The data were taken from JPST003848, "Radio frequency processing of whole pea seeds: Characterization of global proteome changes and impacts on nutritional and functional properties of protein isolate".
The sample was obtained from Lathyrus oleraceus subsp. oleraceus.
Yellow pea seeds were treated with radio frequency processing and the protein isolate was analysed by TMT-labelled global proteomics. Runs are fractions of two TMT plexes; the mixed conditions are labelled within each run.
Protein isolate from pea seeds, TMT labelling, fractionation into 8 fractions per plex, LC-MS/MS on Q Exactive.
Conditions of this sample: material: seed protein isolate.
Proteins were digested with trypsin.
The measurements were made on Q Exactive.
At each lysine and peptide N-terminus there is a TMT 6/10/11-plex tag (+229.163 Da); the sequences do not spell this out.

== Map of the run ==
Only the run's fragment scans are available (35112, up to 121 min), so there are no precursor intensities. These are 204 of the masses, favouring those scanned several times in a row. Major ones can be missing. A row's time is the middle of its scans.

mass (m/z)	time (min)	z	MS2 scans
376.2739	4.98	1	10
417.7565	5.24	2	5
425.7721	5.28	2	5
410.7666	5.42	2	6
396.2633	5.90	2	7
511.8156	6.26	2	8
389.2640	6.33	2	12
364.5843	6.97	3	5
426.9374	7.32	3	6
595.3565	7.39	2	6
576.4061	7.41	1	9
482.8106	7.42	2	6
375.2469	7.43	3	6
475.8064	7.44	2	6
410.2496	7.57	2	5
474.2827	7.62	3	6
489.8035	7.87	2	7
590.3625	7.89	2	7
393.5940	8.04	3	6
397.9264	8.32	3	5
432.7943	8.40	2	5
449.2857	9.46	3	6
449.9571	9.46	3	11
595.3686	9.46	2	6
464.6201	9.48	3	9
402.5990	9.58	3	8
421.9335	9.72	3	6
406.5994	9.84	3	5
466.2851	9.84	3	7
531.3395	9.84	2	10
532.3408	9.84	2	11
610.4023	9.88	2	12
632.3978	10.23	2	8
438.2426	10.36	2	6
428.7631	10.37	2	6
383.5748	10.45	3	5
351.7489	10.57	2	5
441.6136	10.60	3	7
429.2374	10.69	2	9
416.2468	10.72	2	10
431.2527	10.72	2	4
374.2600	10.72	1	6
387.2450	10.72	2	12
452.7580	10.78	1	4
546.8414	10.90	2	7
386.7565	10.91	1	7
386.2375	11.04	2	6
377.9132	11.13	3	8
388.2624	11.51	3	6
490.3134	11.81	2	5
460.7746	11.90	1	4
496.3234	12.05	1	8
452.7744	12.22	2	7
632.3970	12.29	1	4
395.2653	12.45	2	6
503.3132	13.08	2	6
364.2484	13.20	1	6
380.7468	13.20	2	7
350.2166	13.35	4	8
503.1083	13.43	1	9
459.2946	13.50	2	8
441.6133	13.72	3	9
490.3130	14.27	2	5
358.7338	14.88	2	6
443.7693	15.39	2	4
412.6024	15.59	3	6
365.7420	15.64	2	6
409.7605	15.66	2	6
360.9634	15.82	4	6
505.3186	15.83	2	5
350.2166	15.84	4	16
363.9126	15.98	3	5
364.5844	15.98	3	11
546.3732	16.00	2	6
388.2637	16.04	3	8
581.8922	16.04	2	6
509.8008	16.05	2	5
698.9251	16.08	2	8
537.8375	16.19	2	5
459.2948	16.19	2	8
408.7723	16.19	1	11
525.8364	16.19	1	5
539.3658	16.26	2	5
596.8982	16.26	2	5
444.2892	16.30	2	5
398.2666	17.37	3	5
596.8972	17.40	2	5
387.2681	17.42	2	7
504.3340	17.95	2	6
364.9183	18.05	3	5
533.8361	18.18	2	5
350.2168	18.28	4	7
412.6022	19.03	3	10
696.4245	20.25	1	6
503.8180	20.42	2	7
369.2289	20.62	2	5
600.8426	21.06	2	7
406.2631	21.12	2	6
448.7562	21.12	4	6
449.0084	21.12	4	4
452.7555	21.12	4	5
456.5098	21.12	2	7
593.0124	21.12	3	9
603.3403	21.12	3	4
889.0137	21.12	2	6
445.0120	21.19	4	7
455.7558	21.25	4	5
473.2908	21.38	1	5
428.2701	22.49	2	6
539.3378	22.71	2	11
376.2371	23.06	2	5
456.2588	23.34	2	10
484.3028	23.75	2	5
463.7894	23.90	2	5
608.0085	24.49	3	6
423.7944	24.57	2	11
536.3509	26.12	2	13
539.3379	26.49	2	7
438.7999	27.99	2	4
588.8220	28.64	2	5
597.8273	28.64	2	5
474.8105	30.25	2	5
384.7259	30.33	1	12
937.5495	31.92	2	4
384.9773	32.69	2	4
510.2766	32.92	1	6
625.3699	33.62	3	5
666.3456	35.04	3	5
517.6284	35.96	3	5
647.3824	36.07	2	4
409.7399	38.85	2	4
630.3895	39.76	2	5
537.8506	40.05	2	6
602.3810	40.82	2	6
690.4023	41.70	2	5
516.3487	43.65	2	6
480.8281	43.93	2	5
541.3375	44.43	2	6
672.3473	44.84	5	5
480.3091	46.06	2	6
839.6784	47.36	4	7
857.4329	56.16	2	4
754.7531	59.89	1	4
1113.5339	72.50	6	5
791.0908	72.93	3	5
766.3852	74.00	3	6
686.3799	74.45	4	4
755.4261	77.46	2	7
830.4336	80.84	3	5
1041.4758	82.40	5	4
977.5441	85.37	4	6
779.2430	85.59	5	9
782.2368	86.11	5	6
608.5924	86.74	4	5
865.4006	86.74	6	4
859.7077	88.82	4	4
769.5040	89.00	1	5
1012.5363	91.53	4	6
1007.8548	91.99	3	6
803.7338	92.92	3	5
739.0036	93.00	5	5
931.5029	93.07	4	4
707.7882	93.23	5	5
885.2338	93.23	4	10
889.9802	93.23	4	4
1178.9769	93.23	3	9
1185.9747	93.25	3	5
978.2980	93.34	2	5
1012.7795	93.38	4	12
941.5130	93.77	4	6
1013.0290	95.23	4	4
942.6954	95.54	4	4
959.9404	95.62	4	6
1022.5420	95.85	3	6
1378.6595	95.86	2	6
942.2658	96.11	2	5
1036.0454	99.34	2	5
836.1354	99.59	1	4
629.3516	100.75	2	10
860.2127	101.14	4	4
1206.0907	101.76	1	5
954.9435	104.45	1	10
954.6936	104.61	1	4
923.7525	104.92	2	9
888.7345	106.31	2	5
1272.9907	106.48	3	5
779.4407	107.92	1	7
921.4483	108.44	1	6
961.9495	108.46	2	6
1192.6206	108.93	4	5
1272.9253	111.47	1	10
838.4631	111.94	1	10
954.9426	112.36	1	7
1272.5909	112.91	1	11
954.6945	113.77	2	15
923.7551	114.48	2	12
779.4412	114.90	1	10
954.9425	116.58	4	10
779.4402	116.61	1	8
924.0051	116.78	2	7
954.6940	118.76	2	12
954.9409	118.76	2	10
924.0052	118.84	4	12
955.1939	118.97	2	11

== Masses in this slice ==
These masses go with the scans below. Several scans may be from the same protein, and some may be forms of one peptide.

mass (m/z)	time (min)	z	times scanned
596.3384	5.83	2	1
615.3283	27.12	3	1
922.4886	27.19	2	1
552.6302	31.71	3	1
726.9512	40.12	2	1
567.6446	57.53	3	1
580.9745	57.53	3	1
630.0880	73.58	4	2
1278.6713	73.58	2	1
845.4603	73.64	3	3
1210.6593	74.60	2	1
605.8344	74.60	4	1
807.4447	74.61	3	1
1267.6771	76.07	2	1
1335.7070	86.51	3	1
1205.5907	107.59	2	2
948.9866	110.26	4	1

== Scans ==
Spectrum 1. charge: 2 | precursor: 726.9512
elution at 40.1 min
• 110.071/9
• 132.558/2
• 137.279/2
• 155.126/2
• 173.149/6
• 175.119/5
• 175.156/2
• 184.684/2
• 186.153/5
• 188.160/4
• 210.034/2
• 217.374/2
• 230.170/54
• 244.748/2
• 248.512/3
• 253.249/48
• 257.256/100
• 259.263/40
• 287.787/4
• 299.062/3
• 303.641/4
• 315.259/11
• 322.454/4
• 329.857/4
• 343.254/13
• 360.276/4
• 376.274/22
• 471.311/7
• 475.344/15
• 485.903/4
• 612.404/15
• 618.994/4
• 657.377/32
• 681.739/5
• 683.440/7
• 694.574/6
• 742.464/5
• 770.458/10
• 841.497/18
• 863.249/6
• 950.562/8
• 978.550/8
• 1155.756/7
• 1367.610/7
Peak assignments: imm H at 110.071, cleaved tag at 230.170, a1 at 315.259, b1 at 343.254, y1 at 376.274, b2 at 471.311, y2 at 475.344, y3 at 612.404, b4 at 657.377, y4 at 683.440, a5 at 742.464, b5 at 770.458, b6 at 841.497, a7 at 950.562, b7 at 978.550
Peptide: LQGEIAHVK
Match confidence: 0.99
From: Keratin, type II cytoskeletal 2 epidermal (KRT2, P35908, Homo sapiens) (or a close relative), a common contaminant

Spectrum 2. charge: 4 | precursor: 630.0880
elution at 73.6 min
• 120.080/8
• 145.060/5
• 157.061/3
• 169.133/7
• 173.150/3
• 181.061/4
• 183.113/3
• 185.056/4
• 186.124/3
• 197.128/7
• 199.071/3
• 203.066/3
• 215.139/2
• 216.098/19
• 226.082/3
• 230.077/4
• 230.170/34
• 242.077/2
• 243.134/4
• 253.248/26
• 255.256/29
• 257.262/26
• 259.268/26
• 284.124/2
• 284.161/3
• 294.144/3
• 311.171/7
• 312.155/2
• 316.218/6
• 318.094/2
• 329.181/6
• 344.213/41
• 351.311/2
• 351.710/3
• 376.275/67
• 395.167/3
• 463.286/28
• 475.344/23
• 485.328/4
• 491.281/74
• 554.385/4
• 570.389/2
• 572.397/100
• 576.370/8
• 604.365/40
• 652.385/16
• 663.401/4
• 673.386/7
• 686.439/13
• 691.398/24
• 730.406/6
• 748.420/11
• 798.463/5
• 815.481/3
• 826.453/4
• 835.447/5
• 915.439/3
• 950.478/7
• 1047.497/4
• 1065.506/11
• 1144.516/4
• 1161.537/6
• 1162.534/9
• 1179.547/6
Peak assignments: imm F at 120.080, internal SG at 145.060, internal PV-CO at 169.133, internal SQ(-nh3)-H2O at 181.061, internal SD-H2O at 185.056, internal PV at 197.128, internal SQ(-nh3) at 199.071, internal SD at 203.066, internal IE-CO at 215.139, internal DN at 230.077, cleaved tag at 230.170, internal IE at 243.134, internal ISQ(-nh3)-H2O at 294.144, internal NPV at 311.171, internal ISQ(-nh3) at 312.155, a1 at 316.218, internal SDD at 318.094, b1 at 344.213, y1 at 376.275, a2 at 463.286, y2 at 475.344, b2 at 491.281, y3-H2O at 554.385, y3 at 572.397, a3 at 576.370, b3 at 604.365, a4 at 663.401, b4-H2O at 673.386, y4 at 686.439, b4 at 691.398, b5-H2O at 730.406, b5 at 748.420, y5-NH3 at 798.463, y5 at 815.481, b6 at 835.447, b7 at 950.478, b8-H2O at 1047.497, b8 at 1065.506, b9-H2O at 1161.537, b9 at 1179.547
Peptide: NFLSGSDDNVISQ(-nh3)IENPVK
Match confidence: 0.50
Also possible: NFLSGSDDN(-nh3)VISQIENPVK (0.10)
The site of the modification is ambiguous.
From: Convicilin (cvc, Q9M3X6), if the peptide is right

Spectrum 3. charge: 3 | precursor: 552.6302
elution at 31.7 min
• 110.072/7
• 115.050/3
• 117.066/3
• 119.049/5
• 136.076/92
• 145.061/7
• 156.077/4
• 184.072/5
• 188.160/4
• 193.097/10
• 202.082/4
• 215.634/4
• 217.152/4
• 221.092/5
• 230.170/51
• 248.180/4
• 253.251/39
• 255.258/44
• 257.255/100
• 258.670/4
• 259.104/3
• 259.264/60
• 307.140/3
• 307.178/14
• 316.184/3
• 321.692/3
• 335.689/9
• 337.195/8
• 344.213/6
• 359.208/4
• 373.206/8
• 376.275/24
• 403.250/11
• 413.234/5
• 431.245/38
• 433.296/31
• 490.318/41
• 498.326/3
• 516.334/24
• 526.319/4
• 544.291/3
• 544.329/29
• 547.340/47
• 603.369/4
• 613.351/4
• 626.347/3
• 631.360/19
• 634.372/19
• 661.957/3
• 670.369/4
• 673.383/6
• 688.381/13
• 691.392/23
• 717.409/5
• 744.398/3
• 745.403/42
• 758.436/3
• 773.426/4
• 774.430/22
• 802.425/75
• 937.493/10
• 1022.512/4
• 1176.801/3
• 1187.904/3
Peak assignments: internal GG at 115.050, internal GS-CO at 117.066, imm Y at 136.076, internal GS at 145.061, internal SGG-H2O at 184.072, internal GY-CO at 193.097, internal SGG at 202.082, y2(2+) at 217.152, internal GY at 221.092, cleaved tag at 230.170, internal SGGG at 259.104, y6-H2O(2+) at 337.195, b2 at 344.213, y1 at 376.275, a3 at 403.250, b3-H2O at 413.234, b3 at 431.245, y2 at 433.296, y3 at 490.318, a4 at 516.334, b4-H2O at 526.319, b4 at 544.329, y4 at 547.340, a5 at 603.369, b5-H2O at 613.351, b5 at 631.360, y5 at 634.372, b6-H2O at 670.369, y6-H2O at 673.383, b6 at 688.381, y6 at 691.392, a7 at 717.409, b7 at 745.403, a8 at 774.430, b8 at 802.425, b10 at 1022.512
Peptide: GGSISGGGYGSGGGK
Match confidence: 0.99
From: Keratin, type II cytoskeletal 2 epidermal (KRT2, P35908, Homo sapiens) (or a close relative), a common contaminant

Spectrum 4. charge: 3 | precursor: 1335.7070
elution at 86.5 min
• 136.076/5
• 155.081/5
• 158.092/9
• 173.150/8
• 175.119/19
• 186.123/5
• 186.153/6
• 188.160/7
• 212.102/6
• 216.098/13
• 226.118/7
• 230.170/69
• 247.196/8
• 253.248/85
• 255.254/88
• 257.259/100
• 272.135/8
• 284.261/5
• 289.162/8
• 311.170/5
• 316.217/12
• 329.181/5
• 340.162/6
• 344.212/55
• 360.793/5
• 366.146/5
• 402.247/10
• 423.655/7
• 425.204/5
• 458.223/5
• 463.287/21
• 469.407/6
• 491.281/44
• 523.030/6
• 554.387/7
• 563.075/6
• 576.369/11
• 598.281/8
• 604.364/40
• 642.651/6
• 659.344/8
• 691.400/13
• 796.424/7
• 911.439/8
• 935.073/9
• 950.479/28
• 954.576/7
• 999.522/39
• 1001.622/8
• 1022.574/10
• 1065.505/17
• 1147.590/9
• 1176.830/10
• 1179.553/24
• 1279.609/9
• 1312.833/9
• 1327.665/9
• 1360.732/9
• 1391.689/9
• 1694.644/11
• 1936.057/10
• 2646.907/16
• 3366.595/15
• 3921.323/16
Peak assignments: y1-NH3 at 158.092, y1 at 175.119, cleaved tag at 230.170, y2-NH3 at 272.135, y2 at 289.162, internal NPV at 311.170, a1 at 316.217, internal ISQ at 329.181, b1 at 344.212, y3 at 402.247, internal SQIE at 458.223, a2 at 463.287, b2 at 491.281, internal PVK at 554.387, a3 at 576.369, internal PGSVQE at 598.281, b3 at 604.364, y5 at 659.344, b4 at 691.400, b7 at 950.479, y9 at 999.522, b8 at 1065.505, b9 at 1179.553, y12 at 1360.732, b11 at 1391.689
Peptide: NFLSGSDDNVISQIENPVKELTFPGSVQEINR
Match confidence: 0.90
From: Convicilin (cvc, Q9M3X6)

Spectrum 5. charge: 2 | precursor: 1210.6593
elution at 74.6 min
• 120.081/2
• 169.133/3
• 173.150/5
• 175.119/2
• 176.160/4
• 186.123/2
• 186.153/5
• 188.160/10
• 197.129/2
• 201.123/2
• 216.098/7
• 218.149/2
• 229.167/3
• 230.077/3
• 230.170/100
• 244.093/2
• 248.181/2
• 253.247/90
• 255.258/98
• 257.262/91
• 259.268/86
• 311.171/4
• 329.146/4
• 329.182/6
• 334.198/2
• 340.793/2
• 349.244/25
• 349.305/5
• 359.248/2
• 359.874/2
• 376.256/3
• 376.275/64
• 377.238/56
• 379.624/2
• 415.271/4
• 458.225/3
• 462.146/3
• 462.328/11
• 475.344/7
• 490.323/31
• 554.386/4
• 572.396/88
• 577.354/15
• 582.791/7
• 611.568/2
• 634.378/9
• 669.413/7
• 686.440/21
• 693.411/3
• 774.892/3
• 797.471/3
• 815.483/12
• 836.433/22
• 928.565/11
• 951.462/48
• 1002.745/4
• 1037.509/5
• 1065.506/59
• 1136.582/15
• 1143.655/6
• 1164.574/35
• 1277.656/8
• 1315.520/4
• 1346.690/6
Peak assignments: imm F at 120.081, internal PV-CO at 169.133, internal PV at 197.129, internal LS at 201.123, internal SQ at 216.098, internal DN at 230.077, cleaved tag at 230.170, internal EN at 244.093, internal NPV at 311.171, internal DNV at 329.146, internal ISQ at 329.182, a1 at 349.244, y1-NH3 at 359.248, y1 at 376.275, b1 at 377.238, internal SQIE at 458.225, a2 at 462.328, y2 at 475.344, b2 at 490.323, y3-H2O at 554.386, y3 at 572.396, b3 at 577.354, b4 at 634.378, y4-NH3 at 669.413, y4 at 686.440, y5-H2O at 797.471, y5 at 815.483, b6 at 836.433, y6 at 928.565, b7 at 951.462, a8 at 1037.509, b8 at 1065.506, a9 at 1136.582, y8 at 1143.655, b9 at 1164.574, b10 at 1277.656, b11-H2O at 1346.690
Peptide: FLSGSDDNVISQIENPVK
Match confidence: 0.99
From: Convicilin (cvc, Q9M3X6)

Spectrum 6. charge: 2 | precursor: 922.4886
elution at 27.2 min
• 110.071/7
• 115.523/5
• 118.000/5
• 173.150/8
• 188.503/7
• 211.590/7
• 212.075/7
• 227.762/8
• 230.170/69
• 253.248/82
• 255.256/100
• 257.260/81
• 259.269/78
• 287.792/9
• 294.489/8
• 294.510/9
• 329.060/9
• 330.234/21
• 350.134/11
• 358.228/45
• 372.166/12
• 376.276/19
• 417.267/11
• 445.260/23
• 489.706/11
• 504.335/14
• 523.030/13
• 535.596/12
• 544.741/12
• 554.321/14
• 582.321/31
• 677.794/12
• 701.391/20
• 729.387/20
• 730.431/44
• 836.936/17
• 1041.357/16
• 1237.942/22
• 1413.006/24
Peak assignments: imm H at 110.071, cleaved tag at 230.170, a1 at 330.234, b1 at 358.228, internal SHF at 372.166, y1 at 376.276, a2 at 417.267, b2 at 445.260, y2 at 504.335, a3 at 554.321, b3 at 582.321, a4 at 701.391, b4 at 729.387, y4 at 730.431
Peptide: QSHFANAEPEQK
Match confidence: 0.99
From: Convicilin (cvc, Q9M3X6)

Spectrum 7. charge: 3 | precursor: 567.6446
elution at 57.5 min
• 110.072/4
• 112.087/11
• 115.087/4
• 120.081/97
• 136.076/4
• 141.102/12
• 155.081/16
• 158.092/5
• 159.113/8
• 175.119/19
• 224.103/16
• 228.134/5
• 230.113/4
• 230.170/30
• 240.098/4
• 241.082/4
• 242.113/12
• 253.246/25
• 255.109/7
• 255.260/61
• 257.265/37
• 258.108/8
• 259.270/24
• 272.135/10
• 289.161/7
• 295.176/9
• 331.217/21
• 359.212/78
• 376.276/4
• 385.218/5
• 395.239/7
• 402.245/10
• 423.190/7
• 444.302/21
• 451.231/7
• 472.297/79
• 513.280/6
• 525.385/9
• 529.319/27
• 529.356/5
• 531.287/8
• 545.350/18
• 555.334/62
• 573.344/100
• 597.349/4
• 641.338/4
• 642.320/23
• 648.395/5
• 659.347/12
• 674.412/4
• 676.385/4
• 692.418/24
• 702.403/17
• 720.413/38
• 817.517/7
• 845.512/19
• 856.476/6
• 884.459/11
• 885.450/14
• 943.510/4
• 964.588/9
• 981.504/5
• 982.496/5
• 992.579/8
Compared with scan 4, the neutral mass is about 2304.19 Da lighter. Shared peaks include scan 4's y1, y2, y3 and y5.
Peak assignments: imm R-NH3 at 112.087, imm F at 120.081, internal PG at 155.081, y1-NH3 at 158.092, y1 at 175.119, internal PGS(-h2o) at 224.103, internal VQ at 228.134, internal QE-CO at 230.113, cleaved tag at 230.170, internal QE-H2O at 240.098, internal QE at 258.108, y2-NH3 at 272.135, y2 at 289.161, a1 at 331.217, b1 at 359.212, y3-NH3 at 385.218, y3 at 402.245, a2 at 444.302, internal PGS(-h2o)VQ at 451.231, b2 at 472.297, y4-H2O at 513.280, y4 at 531.287, a3 at 545.350, b3-H2O at 555.334, b3 at 573.344, y5-H2O at 641.338, y5-NH3 at 642.320, y5 at 659.347, a4 at 692.418, b4-H2O at 702.403, b4 at 720.413, b6-H2O at 856.476, y8 at 884.459, b7 at 943.510, y9 at 981.504
Peptide: ELTFPGS(-h2o)VQEINR
Match confidence: 0.80
From: Convicilin (cvc, Q9M3X6), if the peptide is right

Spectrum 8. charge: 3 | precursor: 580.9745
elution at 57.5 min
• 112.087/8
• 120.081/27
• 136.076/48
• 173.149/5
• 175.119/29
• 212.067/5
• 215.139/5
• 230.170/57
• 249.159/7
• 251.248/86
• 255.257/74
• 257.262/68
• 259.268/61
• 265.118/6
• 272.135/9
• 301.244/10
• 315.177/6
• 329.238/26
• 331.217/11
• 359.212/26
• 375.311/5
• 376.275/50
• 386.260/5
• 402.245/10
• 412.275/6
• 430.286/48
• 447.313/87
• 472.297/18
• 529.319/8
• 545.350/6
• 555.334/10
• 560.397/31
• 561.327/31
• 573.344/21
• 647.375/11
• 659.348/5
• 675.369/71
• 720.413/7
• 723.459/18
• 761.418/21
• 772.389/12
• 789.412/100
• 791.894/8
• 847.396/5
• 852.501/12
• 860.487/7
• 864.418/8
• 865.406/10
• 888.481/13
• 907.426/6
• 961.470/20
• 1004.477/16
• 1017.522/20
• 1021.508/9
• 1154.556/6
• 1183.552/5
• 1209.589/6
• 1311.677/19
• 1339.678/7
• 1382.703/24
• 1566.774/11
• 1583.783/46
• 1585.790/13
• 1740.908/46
Peak assignments: imm R-NH3 at 112.087, imm F at 120.081, y1 at 175.119, cleaved tag at 230.170, y2-NH3 at 272.135, a1 at 331.217, b1 at 359.212, y3 at 402.245, b2 at 472.297, a3 at 545.350, b3-H2O at 555.334, b3 at 573.344, b4 at 720.413, y8-NH3 at 907.426, y9-NH3 at 1004.477, y9 at 1021.508, a10 at 1311.677, b10 at 1339.678, y12 at 1382.703, precursor at 1740.908
Peptide: ELTFPGSVQEINR plus a sodium ion in place of a proton (+21.982 Da), site not determined
Match confidence: 0.90
From: Convicilin (cvc, Q9M3X6)

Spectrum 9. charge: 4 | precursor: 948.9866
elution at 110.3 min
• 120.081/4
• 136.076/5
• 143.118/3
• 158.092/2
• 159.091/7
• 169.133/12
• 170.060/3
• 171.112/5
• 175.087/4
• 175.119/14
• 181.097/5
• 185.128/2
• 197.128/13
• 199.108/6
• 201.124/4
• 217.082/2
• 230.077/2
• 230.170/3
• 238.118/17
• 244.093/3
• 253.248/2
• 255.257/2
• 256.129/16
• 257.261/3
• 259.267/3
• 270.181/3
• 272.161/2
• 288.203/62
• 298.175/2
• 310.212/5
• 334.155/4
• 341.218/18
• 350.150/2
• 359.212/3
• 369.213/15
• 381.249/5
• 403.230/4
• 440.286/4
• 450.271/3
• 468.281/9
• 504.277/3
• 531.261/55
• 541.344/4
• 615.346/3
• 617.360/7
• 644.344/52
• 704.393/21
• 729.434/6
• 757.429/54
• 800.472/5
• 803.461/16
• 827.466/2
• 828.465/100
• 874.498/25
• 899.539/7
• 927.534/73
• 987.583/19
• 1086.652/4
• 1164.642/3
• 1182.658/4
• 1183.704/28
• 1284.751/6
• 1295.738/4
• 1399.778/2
Peak assignments: no assignments
Peptide: not identified

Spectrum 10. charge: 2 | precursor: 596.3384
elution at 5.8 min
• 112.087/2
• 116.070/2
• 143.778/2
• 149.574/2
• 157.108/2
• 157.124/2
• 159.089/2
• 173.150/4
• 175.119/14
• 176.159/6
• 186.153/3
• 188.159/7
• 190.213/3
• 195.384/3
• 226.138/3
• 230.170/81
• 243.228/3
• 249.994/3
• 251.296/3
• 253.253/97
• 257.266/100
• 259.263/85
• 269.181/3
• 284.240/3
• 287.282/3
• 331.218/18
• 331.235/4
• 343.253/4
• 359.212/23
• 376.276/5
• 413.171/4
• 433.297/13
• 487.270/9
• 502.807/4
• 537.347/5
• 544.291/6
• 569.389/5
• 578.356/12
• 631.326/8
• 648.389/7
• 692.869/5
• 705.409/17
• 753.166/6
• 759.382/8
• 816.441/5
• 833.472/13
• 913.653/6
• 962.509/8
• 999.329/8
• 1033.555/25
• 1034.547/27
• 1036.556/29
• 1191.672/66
Peak assignments: cleaved tag at 230.170, a1 at 331.218, b1 at 359.212, y1 at 376.276, y2 at 433.297, b2 at 487.270, b3 at 544.291, b4 at 631.326, y4 at 648.389, y5 at 705.409, b5 at 759.382, y6-NH3 at 816.441, y6 at 833.472, precursor at 1191.672
Peptide: EQGSQGK
Match confidence: 0.99
From: Convicilin (cvc, Q9M3X6)

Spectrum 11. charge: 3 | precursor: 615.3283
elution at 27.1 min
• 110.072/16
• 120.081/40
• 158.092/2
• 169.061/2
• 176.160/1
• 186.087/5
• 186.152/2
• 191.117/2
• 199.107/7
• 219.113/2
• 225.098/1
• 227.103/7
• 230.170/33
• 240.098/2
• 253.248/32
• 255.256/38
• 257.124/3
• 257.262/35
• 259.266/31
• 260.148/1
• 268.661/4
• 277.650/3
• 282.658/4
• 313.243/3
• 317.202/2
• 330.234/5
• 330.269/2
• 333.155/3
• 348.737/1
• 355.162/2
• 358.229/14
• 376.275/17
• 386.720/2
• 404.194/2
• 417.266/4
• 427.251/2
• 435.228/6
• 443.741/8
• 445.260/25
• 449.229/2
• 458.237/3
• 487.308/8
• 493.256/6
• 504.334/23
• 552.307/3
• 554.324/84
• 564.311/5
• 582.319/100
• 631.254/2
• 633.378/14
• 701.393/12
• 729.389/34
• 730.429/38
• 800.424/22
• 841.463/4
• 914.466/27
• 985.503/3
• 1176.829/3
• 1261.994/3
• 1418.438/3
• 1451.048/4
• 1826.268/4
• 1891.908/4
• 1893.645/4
The same neutral mass as scan 6, in a different charge state and at about the same time. Recurring here: that scan's b1, b2, b3, b4, y1, y2 and y4.
Peak assignments: imm H at 110.072, imm F at 120.081, internal AN-CO at 158.092, internal AN at 186.087, internal FA-CO at 191.117, internal EP-CO at 199.107, internal FA at 219.113, internal SH at 225.098, internal EP at 227.103, cleaved tag at 230.170, internal ANA at 257.124, b3-H2O(2+) at 282.658, a1 at 330.234, internal FAN at 333.155, internal PEQ at 355.162, b1 at 358.229, y1 at 376.275, internal FANA at 404.194, a2 at 417.266, b2-H2O at 427.251, b2 at 445.260, b6-NH3(2+) at 449.229, y2-NH3 at 487.308, b7(2+) at 493.256, y2 at 504.334, a3 at 554.324, b3-H2O at 564.311, b3 at 582.319, y3 at 633.378, a4 at 701.393, b4 at 729.389, y4 at 730.429, b5 at 800.424, y5-H2O at 841.463, b6 at 914.466, b7 at 985.503
Peptide: QSHFANAEPEQK
Match confidence: 0.99
From: Convicilin (cvc, Q9M3X6)

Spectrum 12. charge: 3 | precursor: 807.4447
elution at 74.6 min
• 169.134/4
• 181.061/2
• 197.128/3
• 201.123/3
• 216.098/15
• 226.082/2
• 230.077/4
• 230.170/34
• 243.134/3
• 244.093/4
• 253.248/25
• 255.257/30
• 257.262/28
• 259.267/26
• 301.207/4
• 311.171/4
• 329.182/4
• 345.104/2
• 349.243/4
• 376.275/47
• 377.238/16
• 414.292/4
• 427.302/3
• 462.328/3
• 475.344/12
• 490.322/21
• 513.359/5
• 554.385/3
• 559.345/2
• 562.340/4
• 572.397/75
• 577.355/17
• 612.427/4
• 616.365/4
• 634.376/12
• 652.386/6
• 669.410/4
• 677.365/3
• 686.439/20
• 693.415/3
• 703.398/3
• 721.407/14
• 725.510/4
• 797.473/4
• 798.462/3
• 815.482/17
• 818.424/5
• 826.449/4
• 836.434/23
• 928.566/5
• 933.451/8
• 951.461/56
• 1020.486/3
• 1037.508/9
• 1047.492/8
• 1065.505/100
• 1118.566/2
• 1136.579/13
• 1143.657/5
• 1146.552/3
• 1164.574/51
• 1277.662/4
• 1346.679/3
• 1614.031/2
Same neutral mass as scan 5, in a different charge state and at about the same time. The peaks in common include scan 5's b10, y1, y2, y3, y4, y5, y6 and y8.
Peak assignments: internal PV-CO at 169.134, internal PV at 197.128, internal LS at 201.123, internal SQ at 216.098, internal EN-H2O at 226.082, internal DN at 230.077, cleaved tag at 230.170, internal IE at 243.134, internal EN at 244.093, internal NPV at 311.171, internal ISQ at 329.182, internal DDN at 345.104, a1 at 349.243, y1 at 376.275, b1 at 377.238, a2 at 462.328, y2 at 475.344, b2 at 490.322, y3-H2O at 554.385, b3-H2O at 559.345, y3 at 572.397, b3 at 577.355, b4-H2O at 616.365, b4 at 634.376, y4-NH3 at 669.410, y4 at 686.439, a5 at 693.415, b5-H2O at 703.398, b5 at 721.407, y5-H2O at 797.473, y5-NH3 at 798.462, y5 at 815.482, b6-H2O at 818.424, b6 at 836.434, y6 at 928.566, b7-H2O at 933.451, b7 at 951.461, a8 at 1037.508, b8-H2O at 1047.492, b8 at 1065.505, a9 at 1136.579, y8 at 1143.657, b9-H2O at 1146.552, b9 at 1164.574, b10 at 1277.662, b11-H2O at 1346.679
Peptide: FLSGSDDNVISQIENPVK
Match confidence: 0.99
From: Convicilin (cvc, Q9M3X6)

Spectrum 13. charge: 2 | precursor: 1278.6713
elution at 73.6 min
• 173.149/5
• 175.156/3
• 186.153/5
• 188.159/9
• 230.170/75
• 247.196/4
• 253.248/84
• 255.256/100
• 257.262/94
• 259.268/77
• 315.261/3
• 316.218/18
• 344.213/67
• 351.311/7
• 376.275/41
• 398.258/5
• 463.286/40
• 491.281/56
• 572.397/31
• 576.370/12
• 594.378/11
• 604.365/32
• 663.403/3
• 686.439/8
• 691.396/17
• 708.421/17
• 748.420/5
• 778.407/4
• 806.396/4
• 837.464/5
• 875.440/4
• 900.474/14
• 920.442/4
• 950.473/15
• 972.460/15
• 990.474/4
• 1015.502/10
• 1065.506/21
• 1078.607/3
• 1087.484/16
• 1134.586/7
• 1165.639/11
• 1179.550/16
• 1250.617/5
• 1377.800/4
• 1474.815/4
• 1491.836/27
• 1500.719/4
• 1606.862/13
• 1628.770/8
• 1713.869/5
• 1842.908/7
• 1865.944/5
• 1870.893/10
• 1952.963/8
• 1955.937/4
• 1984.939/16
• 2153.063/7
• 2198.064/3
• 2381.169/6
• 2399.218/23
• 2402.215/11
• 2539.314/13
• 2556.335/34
Compared with scan 12, this peptide measures about 136.02 Da heavier. Recurring here: that scan's y1, y3 and y4.
Peak assignments: cleaved tag at 230.170, a1 at 316.218, b1 at 344.213, y1 at 376.275, a2 at 463.286, b2 at 491.281, y3 at 572.397, a3 at 576.370, b3 at 604.365, a4 at 663.403, y4 at 686.439, b4 at 691.396, b5 at 748.420, y5 at 837.464, b7 at 950.473, b8 at 1065.506, y7 at 1078.607, y8 at 1165.639, b9 at 1179.550, y10 at 1377.800, y11-NH3 at 1474.815, y11 at 1491.836, y12 at 1606.862, a15 at 1842.908, y15 at 1865.944, b15 at 1870.893, y16 at 1952.963, b16 at 1984.939, precursor at 2556.335
Peptide: NFLSGSDDNVISQIENPVK with a sodium ion in place of a proton (+21.982 Da); the site is not settled
Match confidence: 0.90
From: Convicilin (cvc, Q9M3X6)

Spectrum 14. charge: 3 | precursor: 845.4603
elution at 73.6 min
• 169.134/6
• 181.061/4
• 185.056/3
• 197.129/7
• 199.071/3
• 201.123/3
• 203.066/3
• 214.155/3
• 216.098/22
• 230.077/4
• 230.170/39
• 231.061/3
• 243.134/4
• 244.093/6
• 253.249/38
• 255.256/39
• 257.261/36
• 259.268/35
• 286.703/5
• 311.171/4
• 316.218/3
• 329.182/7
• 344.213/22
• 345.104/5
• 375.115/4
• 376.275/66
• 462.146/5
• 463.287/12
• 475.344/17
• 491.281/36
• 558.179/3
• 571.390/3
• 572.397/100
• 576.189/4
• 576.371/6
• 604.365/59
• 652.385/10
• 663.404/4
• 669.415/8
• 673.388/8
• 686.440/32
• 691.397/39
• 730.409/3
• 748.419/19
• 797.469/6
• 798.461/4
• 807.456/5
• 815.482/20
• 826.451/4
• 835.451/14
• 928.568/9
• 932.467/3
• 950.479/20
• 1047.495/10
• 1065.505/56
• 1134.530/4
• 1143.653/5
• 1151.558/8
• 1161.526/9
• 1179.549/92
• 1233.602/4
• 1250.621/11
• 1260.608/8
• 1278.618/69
Relative to scan 13, the neutral mass is about 21.97 Da lighter. The peaks in common include that scan's b4, b5, b7, b8, b9, y1, y3 and y4. Moved by the same mass: that scan's y5 to 815.482, y8 to 1143.653.
Peak assignments: internal PV-CO at 169.134, internal SD-H2O at 185.056, internal PV at 197.129, internal LS at 201.123, internal SD at 203.066, internal SQ at 216.098, internal DN at 230.077, cleaved tag at 230.170, internal DD at 231.061, internal IE at 243.134, internal EN at 244.093, y3(2+) at 286.703, internal NPV at 311.171, a1 at 316.218, internal ISQ at 329.182, b1 at 344.213, internal DDN at 345.104, internal GSDD at 375.115, y1 at 376.275, a2 at 463.287, y2 at 475.344, b2 at 491.281, y3 at 572.397, a3 at 576.371, b3 at 604.365, a4 at 663.404, y4-NH3 at 669.415, b4-H2O at 673.388, y4 at 686.440, b4 at 691.397, b5-H2O at 730.409, b5 at 748.419, y5-H2O at 797.469, y5-NH3 at 798.461, a6 at 807.456, y5 at 815.482, b6 at 835.451, y6 at 928.568, b7-H2O at 932.467, b7 at 950.479, b8-H2O at 1047.495, b8 at 1065.505, y8 at 1143.653, a9 at 1151.558, b9 at 1179.549, a10 at 1250.621, b10-H2O at 1260.608, b10 at 1278.618
Peptide: NFLSGSDDNVISQIENPVK
Match confidence: 0.99
From: Convicilin (cvc, Q9M3X6)

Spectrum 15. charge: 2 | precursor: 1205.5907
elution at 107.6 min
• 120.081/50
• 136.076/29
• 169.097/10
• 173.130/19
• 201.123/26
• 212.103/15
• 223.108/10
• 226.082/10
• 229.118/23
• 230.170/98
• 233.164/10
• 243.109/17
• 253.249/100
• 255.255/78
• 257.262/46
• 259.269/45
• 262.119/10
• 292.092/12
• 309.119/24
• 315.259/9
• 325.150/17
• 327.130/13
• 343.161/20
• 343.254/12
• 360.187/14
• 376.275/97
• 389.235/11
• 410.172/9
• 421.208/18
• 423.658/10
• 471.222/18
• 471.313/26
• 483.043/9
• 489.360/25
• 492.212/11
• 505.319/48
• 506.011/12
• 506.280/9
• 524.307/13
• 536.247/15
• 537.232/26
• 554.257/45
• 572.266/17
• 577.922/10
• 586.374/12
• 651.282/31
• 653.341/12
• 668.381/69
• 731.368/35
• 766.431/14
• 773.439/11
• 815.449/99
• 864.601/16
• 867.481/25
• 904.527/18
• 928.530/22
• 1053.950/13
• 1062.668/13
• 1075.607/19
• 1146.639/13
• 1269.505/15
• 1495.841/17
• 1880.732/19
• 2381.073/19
Peak assignments: no assignments
Peptide: unknown

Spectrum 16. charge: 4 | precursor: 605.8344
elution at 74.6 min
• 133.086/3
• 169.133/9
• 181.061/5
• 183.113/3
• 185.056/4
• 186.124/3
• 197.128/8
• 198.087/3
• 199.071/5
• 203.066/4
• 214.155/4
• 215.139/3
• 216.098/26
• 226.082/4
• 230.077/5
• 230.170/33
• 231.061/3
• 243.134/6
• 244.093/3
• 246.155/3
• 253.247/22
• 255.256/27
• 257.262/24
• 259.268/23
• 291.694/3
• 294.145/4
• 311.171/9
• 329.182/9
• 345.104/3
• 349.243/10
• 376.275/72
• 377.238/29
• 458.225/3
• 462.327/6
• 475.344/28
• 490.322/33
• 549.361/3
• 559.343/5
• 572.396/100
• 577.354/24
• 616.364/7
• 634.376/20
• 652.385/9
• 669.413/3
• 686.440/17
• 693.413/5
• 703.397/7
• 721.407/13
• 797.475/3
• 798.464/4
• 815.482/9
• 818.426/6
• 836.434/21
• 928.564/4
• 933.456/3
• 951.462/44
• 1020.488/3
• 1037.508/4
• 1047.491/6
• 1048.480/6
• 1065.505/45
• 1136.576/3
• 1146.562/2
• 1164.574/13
Same neutral mass as scan 12, at another charge and at about the same time. Recurring here: scan 12's b8, b9, y1, y2, y3, y4, y5 and y6.
Peak assignments: internal PV-CO at 169.133, internal SD-H2O at 185.056, internal PV at 197.128, internal SQ-H2O at 198.087, internal SD at 203.066, internal IE-CO at 215.139, internal SQ at 216.098, internal EN-H2O at 226.082, internal DN at 230.077, cleaved tag at 230.170, internal DD at 231.061, internal IE at 243.134, internal EN at 244.093, internal NPV at 311.171, internal ISQ at 329.182, internal DDN at 345.104, a1 at 349.243, y1 at 376.275, b1 at 377.238, internal SQIE at 458.225, a2 at 462.327, y2 at 475.344, b2 at 490.322, a3 at 549.361, b3-H2O at 559.343, y3 at 572.396, b3 at 577.354, b4-H2O at 616.364, b4 at 634.376, y4-NH3 at 669.413, y4 at 686.440, a5 at 693.413, b5-H2O at 703.397, b5 at 721.407, y5-H2O at 797.475, y5 at 815.482, b6-H2O at 818.426, b6 at 836.434, y6 at 928.564, b7-H2O at 933.456, b7 at 951.462, a8 at 1037.508, b8-H2O at 1047.491, b8-NH3 at 1048.480, b8 at 1065.505, a9 at 1136.576, b9-H2O at 1146.562, b9 at 1164.574
Peptide: FLSGSDDNVISQIENPVK
Match confidence: 0.99
From: Convicilin (cvc, Q9M3X6)

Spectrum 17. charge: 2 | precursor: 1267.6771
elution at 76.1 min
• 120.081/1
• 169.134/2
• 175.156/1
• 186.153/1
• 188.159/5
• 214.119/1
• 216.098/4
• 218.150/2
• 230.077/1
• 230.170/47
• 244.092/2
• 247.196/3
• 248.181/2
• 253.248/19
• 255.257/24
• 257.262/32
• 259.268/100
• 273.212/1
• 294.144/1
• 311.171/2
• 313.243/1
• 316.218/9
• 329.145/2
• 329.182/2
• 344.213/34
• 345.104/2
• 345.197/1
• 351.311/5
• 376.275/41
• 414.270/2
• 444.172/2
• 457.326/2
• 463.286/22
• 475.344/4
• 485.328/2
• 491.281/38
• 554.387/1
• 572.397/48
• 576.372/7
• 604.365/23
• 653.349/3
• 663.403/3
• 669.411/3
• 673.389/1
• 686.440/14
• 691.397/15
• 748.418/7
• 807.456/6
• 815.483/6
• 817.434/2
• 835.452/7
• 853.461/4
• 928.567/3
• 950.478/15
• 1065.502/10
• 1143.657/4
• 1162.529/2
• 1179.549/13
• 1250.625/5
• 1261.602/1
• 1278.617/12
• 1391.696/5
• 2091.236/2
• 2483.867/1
Same neutral mass as scan 14, at another charge, but 2 min later. The peaks in common include scan 14's b10, y1, y2, y3, y4, y5, y6 and y8.
Peak assignments: imm F at 120.081, internal NV at 214.119, internal SQ at 216.098, internal DN at 230.077, cleaved tag at 230.170, internal EN at 244.092, internal NPV at 311.171, a1 at 316.218, internal DNV at 329.145, internal ISQ at 329.182, b1 at 344.213, internal DDN at 345.104, y1 at 376.275, internal DDNV at 444.172, a2 at 463.286, y2 at 475.344, b2 at 491.281, y3-H2O at 554.387, y3 at 572.397, a3 at 576.372, b3 at 604.365, a4 at 663.403, y4-NH3 at 669.411, b4-H2O at 673.389, y4 at 686.440, b4 at 691.397, b5 at 748.418, a6 at 807.456, y5 at 815.483, b6-H2O at 817.434, b6 at 835.452, y6 at 928.567, b7 at 950.478, b8 at 1065.502, y8 at 1143.657, b9-NH3 at 1162.529, b9 at 1179.549, a10 at 1250.625, b10 at 1278.617, b11 at 1391.696
Peptide: NFLSGSDDNVISQIENPVK
Match confidence: 0.99
From: Convicilin (cvc, Q9M3X6)

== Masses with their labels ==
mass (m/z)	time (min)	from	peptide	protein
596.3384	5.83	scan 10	EQGSQGK	cvc
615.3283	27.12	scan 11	QSHFANAEPEQK	cvc
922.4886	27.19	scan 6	QSHFANAEPEQK	cvc
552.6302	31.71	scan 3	GGSISGGGYGSGGGK	KRT2 of Homo sapiens (or a close relative), a contaminant
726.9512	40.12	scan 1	LQGEIAHVK	KRT2 of Homo sapiens (or a close relative), a contaminant
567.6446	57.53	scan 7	ELTFPGS(-h2o)VQEINR (uncertain)	cvc, if the peptide is right
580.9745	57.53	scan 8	ELTFPGSVQEINR and a sodium ion in place of a proton (+21.982 Da), position not fixed by the fragments	cvc
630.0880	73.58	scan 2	NFLSGSDDNVISQ(-nh3)IENPVK (uncertain)	cvc, if the peptide is right
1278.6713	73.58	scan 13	NFLSGSDDNVISQIENPVK + a sodium ion in place of a proton (+21.982 Da) (site open)	cvc
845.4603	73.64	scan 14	NFLSGSDDNVISQIENPVK	cvc
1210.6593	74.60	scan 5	FLSGSDDNVISQIENPVK	cvc
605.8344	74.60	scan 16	FLSGSDDNVISQIENPVK	cvc
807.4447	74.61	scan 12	FLSGSDDNVISQIENPVK	cvc
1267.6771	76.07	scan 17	NFLSGSDDNVISQIENPVK	cvc
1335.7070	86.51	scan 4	NFLSGSDDNVISQIENPVKELTFPGSVQEINR	cvc
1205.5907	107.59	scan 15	no label	-
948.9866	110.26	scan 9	no label	-

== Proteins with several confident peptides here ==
- Scans 1 and 3: 2 peptides of Keratin, type II cytoskeletal 2 epidermal (KRT2, P35908, Homo sapiens), a common contaminant. These scans cover residues 406-414 and 581-595 of its 639 residues.
- Scans 4, 5, 6, 8, 10, 11, 12, 13, 14, 16 and 17: 6 peptides of Convicilin (cvc, Q9M3X6). These scans cover residues 545-576 and 583-601 of its 613 residues. Scans 2 and 7 may belong here too.